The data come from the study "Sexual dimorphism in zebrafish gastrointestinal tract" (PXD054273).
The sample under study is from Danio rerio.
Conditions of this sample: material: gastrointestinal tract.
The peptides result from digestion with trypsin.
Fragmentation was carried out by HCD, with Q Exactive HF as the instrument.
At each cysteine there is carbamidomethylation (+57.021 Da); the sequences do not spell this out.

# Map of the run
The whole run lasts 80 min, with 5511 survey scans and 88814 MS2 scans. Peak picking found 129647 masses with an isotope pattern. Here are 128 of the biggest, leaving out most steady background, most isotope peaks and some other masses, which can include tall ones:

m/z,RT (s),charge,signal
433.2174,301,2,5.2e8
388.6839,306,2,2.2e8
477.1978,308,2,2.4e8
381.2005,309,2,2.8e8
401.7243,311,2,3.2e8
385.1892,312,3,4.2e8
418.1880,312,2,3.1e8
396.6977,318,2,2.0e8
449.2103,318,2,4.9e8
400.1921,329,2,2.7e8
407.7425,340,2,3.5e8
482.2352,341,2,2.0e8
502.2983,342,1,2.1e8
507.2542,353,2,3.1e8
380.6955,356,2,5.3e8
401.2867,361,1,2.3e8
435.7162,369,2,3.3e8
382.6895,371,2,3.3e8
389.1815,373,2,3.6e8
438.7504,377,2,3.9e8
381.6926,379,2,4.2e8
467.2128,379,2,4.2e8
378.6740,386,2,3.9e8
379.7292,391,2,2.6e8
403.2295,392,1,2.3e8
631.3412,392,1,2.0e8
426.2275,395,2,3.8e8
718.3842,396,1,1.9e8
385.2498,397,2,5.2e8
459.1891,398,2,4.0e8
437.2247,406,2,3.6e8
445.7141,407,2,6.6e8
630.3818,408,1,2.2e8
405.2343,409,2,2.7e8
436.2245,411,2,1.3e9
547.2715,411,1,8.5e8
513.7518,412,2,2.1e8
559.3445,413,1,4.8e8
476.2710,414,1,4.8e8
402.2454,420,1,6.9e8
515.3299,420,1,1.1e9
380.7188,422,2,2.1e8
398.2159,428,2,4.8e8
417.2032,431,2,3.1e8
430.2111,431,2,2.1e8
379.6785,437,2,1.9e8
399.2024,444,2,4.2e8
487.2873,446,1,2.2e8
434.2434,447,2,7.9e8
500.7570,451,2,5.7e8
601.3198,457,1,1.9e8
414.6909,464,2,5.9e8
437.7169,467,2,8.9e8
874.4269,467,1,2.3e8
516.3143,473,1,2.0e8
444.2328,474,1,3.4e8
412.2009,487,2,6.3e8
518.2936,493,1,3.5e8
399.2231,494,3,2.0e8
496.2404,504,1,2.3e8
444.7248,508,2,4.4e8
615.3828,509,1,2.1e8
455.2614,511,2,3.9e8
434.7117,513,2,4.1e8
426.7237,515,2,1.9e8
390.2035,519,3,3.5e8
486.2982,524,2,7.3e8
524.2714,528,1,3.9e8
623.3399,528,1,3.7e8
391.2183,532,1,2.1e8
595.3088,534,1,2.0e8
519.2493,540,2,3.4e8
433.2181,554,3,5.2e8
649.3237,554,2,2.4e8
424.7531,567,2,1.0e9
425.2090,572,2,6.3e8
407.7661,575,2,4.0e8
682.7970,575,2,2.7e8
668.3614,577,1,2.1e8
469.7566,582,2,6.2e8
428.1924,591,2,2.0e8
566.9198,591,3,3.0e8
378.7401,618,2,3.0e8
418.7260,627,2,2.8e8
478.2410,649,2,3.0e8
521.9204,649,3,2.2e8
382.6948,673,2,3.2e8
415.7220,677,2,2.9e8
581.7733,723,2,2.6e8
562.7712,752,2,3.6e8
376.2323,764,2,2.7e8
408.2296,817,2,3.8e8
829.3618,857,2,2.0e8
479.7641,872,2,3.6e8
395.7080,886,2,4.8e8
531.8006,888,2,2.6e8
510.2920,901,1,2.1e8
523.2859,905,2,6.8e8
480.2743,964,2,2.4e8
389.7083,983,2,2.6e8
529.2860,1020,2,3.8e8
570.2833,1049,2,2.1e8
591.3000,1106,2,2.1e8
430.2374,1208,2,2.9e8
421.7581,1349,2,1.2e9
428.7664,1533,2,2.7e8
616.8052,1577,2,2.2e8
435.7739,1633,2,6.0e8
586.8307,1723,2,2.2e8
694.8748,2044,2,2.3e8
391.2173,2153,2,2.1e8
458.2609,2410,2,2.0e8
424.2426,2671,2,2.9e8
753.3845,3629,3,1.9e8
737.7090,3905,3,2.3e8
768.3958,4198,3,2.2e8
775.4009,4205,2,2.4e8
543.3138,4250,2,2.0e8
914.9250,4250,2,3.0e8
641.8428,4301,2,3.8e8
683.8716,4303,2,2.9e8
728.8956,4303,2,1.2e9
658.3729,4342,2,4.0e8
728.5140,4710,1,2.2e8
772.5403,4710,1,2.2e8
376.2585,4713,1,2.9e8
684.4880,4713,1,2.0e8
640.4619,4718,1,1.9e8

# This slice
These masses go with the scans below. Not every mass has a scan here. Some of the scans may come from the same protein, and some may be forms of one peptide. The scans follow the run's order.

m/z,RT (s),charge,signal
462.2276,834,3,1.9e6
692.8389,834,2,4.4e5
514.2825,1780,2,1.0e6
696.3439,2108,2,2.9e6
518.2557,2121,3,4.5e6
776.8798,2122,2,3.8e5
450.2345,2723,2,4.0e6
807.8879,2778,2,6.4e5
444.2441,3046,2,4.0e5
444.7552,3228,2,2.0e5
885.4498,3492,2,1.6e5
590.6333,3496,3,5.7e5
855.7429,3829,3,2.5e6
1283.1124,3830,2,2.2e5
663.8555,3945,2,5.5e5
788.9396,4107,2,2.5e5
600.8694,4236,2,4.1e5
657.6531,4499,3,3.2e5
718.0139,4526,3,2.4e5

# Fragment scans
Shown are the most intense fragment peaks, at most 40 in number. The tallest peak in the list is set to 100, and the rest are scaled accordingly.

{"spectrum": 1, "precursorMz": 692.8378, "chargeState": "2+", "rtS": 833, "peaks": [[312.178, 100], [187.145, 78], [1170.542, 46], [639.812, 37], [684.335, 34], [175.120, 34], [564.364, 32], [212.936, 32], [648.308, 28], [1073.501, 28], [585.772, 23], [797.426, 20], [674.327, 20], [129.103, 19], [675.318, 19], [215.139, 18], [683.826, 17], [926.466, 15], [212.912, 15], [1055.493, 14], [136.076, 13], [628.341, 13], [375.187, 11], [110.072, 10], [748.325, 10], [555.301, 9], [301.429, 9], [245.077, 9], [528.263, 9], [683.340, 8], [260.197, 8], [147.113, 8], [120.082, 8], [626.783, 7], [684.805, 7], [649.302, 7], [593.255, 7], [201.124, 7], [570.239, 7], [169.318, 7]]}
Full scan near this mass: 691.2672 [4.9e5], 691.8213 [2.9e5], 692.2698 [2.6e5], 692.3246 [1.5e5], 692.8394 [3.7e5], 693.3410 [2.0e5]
Identified fragments: {"imm H": 110.072, "y1": 175.120, "a2": 187.145, "b2": 215.139, "int. DE": 245.077, "y2": 312.178, "y8^2": 528.263, "y4": 555.301, "b5-18": 570.239, "y9^2": 585.772, "prec-18^2": 683.826, "y5": 684.335, "y6": 797.426, "y7": 926.466, "b9": 1073.501, "y9": 1170.542}
Interpretation: TIDEELEKDHR
Posterior probability: 0.99

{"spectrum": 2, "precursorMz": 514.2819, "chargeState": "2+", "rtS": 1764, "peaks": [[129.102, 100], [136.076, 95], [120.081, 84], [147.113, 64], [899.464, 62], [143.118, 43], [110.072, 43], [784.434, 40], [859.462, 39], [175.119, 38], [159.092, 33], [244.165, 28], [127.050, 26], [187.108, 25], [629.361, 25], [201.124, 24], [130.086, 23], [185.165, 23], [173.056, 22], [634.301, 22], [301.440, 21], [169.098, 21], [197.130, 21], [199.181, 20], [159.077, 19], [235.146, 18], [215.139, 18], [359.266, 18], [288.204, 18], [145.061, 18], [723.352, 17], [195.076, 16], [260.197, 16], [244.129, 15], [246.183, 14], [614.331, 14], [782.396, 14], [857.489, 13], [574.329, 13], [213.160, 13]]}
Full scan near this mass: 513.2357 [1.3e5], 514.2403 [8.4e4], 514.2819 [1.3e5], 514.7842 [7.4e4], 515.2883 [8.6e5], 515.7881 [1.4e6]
Identified fragments: {"imm Y": 136.076, "y1": 175.119, "b2": 244.129, "y2": 288.204, "y4": 614.331, "y6": 784.434, "y7": 899.464}
Interpretation: KDGLYYLR
Posterior probability: 0.98

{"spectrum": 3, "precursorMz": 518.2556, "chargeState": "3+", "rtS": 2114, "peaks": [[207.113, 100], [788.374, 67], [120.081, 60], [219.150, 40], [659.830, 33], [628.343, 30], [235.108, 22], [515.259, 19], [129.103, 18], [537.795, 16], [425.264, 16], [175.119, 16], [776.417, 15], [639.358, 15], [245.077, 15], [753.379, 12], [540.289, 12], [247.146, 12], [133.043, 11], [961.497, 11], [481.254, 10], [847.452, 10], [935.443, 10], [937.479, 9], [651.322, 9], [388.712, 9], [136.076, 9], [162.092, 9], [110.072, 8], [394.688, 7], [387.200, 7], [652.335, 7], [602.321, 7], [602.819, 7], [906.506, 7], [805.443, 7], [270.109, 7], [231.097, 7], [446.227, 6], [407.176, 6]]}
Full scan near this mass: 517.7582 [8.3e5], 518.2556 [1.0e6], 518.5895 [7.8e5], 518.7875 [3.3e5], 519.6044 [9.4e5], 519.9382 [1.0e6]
Identified fragments: {"imm H": 110.072, "imm F": 120.081, "y1": 175.119, "a2": 207.113, "b2": 235.108, "int. DE": 245.077, "y6^2": 388.712, "y3": 425.264, "y8^2": 481.254, "y9^2": 537.795, "y4": 540.289, "y10^2": 602.321, "y10^2 iso1": 602.819, "y5": 639.358, "y11-17^2": 651.322, "y11^2": 659.830, "y6": 776.417, "y7": 847.452, "y8": 961.497}
Interpretation: SFDELNAHVDHIR
Posterior probability: 0.99

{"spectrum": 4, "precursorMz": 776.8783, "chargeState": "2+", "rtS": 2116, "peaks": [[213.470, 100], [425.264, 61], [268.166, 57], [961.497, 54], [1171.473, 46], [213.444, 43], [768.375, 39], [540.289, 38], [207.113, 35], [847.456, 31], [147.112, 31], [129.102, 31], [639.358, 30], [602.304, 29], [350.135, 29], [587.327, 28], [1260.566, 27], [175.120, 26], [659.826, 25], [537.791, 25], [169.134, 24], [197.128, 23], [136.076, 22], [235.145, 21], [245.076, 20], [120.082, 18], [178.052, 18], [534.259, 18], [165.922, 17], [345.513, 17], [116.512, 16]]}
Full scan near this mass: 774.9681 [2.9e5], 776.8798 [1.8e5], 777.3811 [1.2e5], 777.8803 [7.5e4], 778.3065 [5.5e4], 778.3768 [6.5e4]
Same neutral mass as scan 3, in a different charge state and at about the same time. The peaks in common include that scan's y1, y3, y4, y5, y7, y8, y9^2 and y11^2.
Identified fragments: {"imm F": 120.082, "y1": 175.120, "a2": 207.113, "int. DE": 245.076, "b3": 350.135, "y3": 425.264, "y9^2": 537.791, "y4": 540.289, "y10^2": 602.304, "y5": 639.358, "y11^2": 659.826, "prec-17^2": 768.375, "y7": 847.456, "y8": 961.497}
Interpretation: SFDELNAHVDHIR
Posterior probability: 0.99

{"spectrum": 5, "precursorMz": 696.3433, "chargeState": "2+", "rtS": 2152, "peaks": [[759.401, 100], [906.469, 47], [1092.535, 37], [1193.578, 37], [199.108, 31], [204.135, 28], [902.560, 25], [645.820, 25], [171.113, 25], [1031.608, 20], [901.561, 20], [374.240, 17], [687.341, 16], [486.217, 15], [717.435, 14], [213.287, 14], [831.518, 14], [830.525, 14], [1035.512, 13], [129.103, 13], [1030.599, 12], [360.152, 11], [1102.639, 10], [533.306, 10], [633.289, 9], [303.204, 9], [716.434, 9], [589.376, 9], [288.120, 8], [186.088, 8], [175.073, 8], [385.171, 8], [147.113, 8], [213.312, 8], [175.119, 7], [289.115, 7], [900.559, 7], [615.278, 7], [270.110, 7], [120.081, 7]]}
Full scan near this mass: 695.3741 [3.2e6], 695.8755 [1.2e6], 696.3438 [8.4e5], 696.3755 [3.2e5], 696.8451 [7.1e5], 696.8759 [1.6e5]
Identified fragments: {"imm F": 120.081, "a2": 171.113, "y1": 175.119, "b2": 199.108, "int. TGE-18": 270.110, "int. TGE": 288.120, "int. PTGE": 385.171, "b5": 486.217, "y5": 533.306, "b6-18": 615.278, "b6": 633.289, "y12^2": 645.820, "prec-18^2": 687.341, "y7": 759.401, "y8": 906.469, "y9": 1035.512, "y10": 1092.535, "y11": 1193.578}
Interpretation: TPTGEFPESVTAR
Posterior probability: 0.99
Probable second peptide in the scan: SSNAEAIQTIAVGK, 2+, precursor 694.87. Ions: y1 147.113, b2 175.073, y2 204.135, b3 289.115, y3 303.204, b4 360.152, y4 374.240, y7 716.434

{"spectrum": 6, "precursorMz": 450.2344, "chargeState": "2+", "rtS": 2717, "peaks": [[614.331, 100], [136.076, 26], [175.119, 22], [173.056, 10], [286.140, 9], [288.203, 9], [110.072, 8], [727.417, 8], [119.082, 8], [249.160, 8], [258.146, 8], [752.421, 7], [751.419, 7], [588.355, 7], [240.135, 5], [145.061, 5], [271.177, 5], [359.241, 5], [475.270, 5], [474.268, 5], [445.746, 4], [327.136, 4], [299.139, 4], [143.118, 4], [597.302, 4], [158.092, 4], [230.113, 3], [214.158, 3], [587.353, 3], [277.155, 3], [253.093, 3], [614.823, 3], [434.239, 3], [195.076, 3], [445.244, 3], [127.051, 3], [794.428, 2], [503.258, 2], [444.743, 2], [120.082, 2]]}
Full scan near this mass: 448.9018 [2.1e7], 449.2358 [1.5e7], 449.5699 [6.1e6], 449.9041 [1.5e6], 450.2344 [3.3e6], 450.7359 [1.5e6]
Compared with scan 2, this peptide measures about 128.09 Da lighter. Recurring here: scan 2's y1, y2 and y4.
Identified fragments: {"imm Y": 136.076, "a2": 145.061, "y1-17": 158.092, "b2": 173.056, "y1": 175.119, "int. LY-28": 249.160, "a3": 258.146, "y2-17": 271.177, "int. LY": 277.155, "b3": 286.140, "y2": 288.203, "int. YY-28": 299.139, "int. YY": 327.136, "y3-17": 434.239, "y4-17": 597.302, "y4": 614.331, "y5": 727.417}
Interpretation: DGLYYLR
Posterior probability: 0.55
Other candidates: none of these, 0.45

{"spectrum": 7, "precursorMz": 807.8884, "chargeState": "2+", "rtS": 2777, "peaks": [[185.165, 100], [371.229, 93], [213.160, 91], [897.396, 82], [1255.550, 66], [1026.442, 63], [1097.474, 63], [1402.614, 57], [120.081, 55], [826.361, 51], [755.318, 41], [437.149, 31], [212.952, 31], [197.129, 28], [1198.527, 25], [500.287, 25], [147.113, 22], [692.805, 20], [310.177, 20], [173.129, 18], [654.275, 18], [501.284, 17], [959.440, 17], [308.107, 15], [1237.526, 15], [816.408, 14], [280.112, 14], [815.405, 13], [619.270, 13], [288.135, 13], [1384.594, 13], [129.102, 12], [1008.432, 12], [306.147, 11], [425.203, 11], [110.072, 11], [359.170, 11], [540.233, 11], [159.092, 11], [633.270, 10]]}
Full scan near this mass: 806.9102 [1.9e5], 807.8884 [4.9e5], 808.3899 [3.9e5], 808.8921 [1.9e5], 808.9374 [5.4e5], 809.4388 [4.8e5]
Identified fragments: {"imm F": 120.081, "y1-18": 129.102, "y1": 147.113, "a2": 185.165, "b2": 213.160, "int. FGT-18": 288.135, "int. FGT": 306.147, "y2": 310.177, "y3": 425.203, "b5-18": 500.287, "y4": 540.233, "y12-18^2": 619.270, "y5": 654.275, "y13-18^2": 692.805, "y6": 755.318, "y7": 826.361, "y8": 897.396, "y9-18": 1008.432, "y9": 1026.442, "y10": 1097.474, "y11": 1198.527, "y12-18": 1237.526, "y12": 1255.550, "y13-18": 1384.594, "y13": 1402.614}
Interpretation: VLFGTAEAATNDDYK
Posterior probability: 0.99

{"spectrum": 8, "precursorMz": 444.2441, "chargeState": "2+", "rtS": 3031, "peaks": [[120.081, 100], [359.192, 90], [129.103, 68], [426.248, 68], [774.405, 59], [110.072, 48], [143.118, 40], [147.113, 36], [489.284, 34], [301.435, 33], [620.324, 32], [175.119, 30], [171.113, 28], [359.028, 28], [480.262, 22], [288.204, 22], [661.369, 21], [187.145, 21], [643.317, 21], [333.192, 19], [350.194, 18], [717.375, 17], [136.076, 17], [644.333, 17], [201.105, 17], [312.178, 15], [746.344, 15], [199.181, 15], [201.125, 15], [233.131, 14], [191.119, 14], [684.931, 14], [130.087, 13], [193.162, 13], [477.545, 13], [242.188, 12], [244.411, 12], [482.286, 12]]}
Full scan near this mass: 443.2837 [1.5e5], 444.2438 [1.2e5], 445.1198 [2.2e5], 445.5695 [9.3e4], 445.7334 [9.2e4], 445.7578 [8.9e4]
Identified fragments: {"y1-18": 129.103, "y1-17": 130.087, "a2": 143.118, "y1": 147.113, "b2": 171.113, "y2": 333.192, "y6^2": 359.192, "y4": 489.284, "y5": 620.324, "y6": 717.375, "y7": 774.405}
Interpretation: LGPMGVWK
Posterior probability: 0.99

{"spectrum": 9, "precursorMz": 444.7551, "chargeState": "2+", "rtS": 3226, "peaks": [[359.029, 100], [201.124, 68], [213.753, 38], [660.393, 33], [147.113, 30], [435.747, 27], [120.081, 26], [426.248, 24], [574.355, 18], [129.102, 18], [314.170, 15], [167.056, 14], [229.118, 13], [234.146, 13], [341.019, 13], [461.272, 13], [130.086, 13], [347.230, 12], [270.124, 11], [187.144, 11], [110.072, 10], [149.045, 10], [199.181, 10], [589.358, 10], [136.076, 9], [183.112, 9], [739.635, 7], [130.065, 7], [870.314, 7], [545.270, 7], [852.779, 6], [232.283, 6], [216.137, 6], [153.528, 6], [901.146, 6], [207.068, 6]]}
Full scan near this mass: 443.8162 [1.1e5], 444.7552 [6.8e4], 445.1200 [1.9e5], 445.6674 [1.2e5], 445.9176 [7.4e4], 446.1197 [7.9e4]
Identified fragments: {"y1-18": 129.102, "y1-17": 130.086, "y1": 147.113, "a2": 201.124, "y2-18": 216.137, "b2": 229.118, "y2": 234.146, "int. LAE": 314.170, "y3": 347.230, "prec-18^2": 435.747, "y5": 589.358, "y6": 660.393}
Interpretation: DLAELISK
Posterior probability: 0.99

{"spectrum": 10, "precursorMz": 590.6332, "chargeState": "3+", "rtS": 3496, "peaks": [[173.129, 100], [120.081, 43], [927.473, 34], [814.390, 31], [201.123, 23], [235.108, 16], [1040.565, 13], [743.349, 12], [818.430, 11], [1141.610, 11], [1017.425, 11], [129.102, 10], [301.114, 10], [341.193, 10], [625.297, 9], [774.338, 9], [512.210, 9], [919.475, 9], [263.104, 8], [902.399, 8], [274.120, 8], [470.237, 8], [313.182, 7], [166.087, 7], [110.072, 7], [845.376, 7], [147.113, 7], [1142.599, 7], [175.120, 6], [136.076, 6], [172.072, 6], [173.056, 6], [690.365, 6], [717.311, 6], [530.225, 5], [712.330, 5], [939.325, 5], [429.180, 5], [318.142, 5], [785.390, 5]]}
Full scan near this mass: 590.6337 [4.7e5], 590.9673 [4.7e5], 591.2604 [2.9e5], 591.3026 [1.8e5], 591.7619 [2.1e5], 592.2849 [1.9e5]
Identified fragments: {"imm H": 110.072, "y1-18": 129.102, "y1": 147.113, "int. DG": 173.056, "a2": 173.129, "b2": 201.123, "int. CI": 274.120, "int. DGQ": 301.114, "y3": 341.193, "y4": 470.237, "y12-18^2": 690.365, "b7-18": 712.330, "y6": 743.349, "y14^2": 785.390, "y7": 814.390, "y8": 927.473, "y9": 1040.565, "y10": 1141.610}
Interpretation: TVDGQQTIIACIEGHK
Posterior probability: 0.99

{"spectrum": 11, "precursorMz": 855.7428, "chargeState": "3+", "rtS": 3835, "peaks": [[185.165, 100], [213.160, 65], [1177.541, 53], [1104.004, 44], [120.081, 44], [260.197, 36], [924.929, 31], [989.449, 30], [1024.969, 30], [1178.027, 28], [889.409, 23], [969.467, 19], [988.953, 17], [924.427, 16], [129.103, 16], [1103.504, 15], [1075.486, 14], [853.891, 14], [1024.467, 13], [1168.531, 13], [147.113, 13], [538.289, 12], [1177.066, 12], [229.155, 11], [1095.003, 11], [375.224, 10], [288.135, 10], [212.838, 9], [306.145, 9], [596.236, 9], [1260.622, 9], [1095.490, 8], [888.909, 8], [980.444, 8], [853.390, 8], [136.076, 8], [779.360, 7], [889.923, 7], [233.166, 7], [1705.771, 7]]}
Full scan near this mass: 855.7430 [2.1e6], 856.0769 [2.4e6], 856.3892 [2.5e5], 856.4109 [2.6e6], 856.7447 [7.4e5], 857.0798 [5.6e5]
Against scan 7, the neutral mass is about 950.44 Da heavier. The peaks in common include scan 7's b2 and y1. Moved by the same mass: scan 7's y2 to 1260.622 (y10 here), y6 to 1705.771 (y14 here).
Identified fragments: {"imm F": 120.081, "y1-18": 129.103, "imm Y": 136.076, "y1": 147.113, "a2": 185.165, "b2": 213.160, "y2": 260.197, "int. FGT-18": 288.135, "int. FGT": 306.145, "y3": 375.224, "y4": 538.289, "int. PGYYD": 596.236, "y14^2": 853.390, "y14^2 iso1": 853.891, "y15^2": 888.909, "y16^2": 924.427, "y16^2 iso1": 924.929, "y8": 969.467, "y17-17^2": 980.444, "y17^2": 988.953, "y17^2 iso1": 989.449, "y18^2": 1024.467, "y18^2 iso1": 1024.969, "y20^2": 1103.504, "y21-17^2": 1168.531, "y10": 1260.622, "y14": 1705.771}
Interpretation: VLFGTAEAATNDDYKNPGYYDIK
Posterior probability: 0.99

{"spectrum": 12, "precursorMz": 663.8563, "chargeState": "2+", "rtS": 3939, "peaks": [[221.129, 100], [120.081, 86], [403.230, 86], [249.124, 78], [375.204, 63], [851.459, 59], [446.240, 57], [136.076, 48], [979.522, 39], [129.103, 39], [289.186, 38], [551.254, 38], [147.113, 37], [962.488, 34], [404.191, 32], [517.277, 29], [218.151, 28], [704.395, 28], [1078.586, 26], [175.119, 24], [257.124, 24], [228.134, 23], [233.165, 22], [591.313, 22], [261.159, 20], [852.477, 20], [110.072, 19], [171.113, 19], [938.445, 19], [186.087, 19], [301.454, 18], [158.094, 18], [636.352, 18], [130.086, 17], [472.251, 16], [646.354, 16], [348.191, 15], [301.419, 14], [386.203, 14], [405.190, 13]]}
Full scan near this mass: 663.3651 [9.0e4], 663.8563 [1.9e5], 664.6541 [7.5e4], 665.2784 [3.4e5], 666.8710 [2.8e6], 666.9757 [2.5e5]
Identified fragments: {"imm F": 120.081, "y1-18": 129.103, "y1-17": 130.086, "y1": 147.113, "a2": 221.129, "int. VQ": 228.134, "int. FL-28": 233.165, "b2": 249.124, "int. QQ": 257.124, "int. FL": 261.159, "b3": 348.191, "int. FVQ": 375.204, "int. QFLQ": 517.277, "y5": 591.313, "y6": 704.395, "y7": 851.459, "y8-17": 962.488, "y8": 979.522, "y9": 1078.586}
Interpretation: TFVQFLQQTSK
Posterior probability: 0.99

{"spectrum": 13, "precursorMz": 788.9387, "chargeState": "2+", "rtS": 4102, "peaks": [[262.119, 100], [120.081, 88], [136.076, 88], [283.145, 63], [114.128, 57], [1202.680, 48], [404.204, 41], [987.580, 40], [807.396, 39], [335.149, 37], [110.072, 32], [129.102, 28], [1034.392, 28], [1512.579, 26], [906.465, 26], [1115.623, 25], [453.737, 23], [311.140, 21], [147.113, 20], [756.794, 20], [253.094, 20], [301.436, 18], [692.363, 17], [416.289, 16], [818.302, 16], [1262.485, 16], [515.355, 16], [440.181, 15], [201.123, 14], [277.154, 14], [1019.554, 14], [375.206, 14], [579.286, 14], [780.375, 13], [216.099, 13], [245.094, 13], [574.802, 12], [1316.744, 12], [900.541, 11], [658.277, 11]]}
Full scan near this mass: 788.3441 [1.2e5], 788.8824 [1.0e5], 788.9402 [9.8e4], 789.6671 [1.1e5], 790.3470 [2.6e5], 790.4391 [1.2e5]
Identified fragments: {"imm F": 120.081, "y1-18": 129.102, "y1": 147.113, "b2-17": 245.094, "b2": 262.119, "b3": 375.206, "y4": 416.289, "y5": 515.355, "y9": 900.541, "y10": 987.580, "y11": 1115.623, "y12": 1202.680}
Interpretation: FNISQSSAQVVGVLK
Posterior probability: 0.99

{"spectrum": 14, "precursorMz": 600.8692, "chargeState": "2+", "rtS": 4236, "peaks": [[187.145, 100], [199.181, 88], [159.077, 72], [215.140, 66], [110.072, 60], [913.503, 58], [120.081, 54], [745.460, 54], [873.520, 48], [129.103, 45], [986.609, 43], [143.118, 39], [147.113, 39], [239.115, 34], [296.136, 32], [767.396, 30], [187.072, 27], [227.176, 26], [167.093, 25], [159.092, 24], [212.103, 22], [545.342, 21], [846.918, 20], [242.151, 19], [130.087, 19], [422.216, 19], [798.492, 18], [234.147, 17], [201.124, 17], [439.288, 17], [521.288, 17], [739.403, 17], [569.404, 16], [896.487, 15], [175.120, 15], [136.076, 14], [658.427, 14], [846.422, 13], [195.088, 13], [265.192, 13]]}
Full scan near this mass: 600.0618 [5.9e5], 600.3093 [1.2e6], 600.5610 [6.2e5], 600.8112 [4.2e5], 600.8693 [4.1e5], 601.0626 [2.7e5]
Identified fragments: {"y1": 175.120, "a2": 187.145, "b2": 215.140, "y5": 545.342, "y6": 658.427, "y7": 745.460, "y8": 873.520, "y9": 986.609}
Interpretation: TIIQSILISGR
Posterior probability: 0.99

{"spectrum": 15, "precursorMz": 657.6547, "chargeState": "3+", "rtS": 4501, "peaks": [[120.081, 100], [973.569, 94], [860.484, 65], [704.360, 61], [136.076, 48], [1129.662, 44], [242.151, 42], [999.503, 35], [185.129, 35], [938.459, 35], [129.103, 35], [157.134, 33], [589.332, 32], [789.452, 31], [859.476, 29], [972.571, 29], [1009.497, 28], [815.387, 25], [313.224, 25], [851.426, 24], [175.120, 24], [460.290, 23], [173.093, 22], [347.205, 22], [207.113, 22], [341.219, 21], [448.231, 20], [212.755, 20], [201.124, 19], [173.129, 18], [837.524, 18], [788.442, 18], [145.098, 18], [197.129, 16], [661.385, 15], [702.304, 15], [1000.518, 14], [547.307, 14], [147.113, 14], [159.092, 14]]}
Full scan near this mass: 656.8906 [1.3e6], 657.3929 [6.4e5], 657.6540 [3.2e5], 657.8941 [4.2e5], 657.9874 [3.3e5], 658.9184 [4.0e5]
Identified fragments: {"imm F": 120.081, "imm Y": 136.076, "y1": 175.120, "y3": 347.205, "y4": 460.290, "y5": 589.332, "b5": 702.304, "y6": 704.360, "b6": 815.387, "y7": 851.426, "y8": 938.459, "y9": 1009.497}
Interpretation: YLCHQLFASFDELATR
Posterior probability: 0.99

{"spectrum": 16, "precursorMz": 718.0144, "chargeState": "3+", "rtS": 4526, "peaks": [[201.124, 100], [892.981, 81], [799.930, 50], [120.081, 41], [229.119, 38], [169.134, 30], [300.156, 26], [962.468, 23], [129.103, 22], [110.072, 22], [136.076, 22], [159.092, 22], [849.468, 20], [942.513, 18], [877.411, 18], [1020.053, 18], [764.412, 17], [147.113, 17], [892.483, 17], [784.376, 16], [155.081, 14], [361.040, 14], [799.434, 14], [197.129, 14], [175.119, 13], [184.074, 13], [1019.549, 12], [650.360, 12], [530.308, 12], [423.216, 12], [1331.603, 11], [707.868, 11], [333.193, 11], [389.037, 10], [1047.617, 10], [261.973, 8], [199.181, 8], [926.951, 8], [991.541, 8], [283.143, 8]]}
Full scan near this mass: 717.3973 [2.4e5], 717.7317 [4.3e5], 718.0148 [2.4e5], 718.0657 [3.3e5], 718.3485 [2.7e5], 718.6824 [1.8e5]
Identified fragments: {"imm H": 110.072, "imm F": 120.081, "y1-18": 129.103, "y1": 147.113, "imm W": 159.092, "a2": 201.124, "b2": 229.119, "b3": 300.156, "y2": 333.193, "int. VWH": 423.216, "y12^2": 784.376, "y13^2": 877.411, "y14^2": 926.951, "y15^2": 962.468, "y10": 1331.603}
Interpretation: DIAVWHVHNDNELEFWK
Posterior probability: 0.90

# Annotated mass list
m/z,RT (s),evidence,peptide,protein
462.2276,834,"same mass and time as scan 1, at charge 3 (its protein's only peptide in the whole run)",TIDEELEKDHR,tmx2b (rests on one peptide)
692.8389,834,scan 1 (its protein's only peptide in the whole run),TIDEELEKDHR,tmx2b (rests on one peptide)
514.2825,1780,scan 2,KDGLYYLR,itln1
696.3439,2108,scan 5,TPTGEFPESVTAR,itln1
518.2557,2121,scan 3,SFDELNAHVDHIR,ugt1ab
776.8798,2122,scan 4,SFDELNAHVDHIR,ugt1ab
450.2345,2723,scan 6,DGLYYLR (uncertain),"itln1, if the peptide is right"
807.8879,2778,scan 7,VLFGTAEAATNDDYK,itln1
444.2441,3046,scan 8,LGPMGVWK,slc25a3b
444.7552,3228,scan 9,DLAELISK,ptk2bb
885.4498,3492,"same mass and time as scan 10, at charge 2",TVDGQQTIIACIEGHK,capza1b
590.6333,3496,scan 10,TVDGQQTIIACIEGHK,capza1b
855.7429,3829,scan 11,VLFGTAEAATNDDYKNPGYYDIK,itln1
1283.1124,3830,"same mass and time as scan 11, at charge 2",VLFGTAEAATNDDYKNPGYYDIK,itln1
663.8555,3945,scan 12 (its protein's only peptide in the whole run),TFVQFLQQTSK,atrx (rests on one peptide)
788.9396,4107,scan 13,FNISQSSAQVVGVLK,capza1b
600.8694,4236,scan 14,TIIQSILISGR,ptk2bb
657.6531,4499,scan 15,YLCHQLFASFDELATR,ugt1ab
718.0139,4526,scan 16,DIAVWHVHNDNELEFWK,itln1

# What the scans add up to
- Scans 2, 5, 7, 11 and 16: 5 peptides of Intelectin-1 isoform X1 (itln1, A0AC58JFF1). These scans cover residues 30-42, 55-62, 124-146 and 149-165 of its 311 residues. Scan 6 may belong here too.
- Scans 3, 4 and 15: 2 peptides of glucuronosyltransferase (ugt1ab, F1R1P2). These scans cover residues 93-105 and 230-245 of its 536 residues.
- Scans 9 and 14: 2 peptides of non-specific protein-tyrosine kinase (ptk2bb, Q7T2P8). These scans cover residues 65-75 and 937-944 of its 1004 residues.
- Scans 10 and 13: 2 peptides of F-actin-capping protein subunit alpha (capza1b, Q6ZM50). These scans cover residues 147-162 and 179-193 of its 286 residues.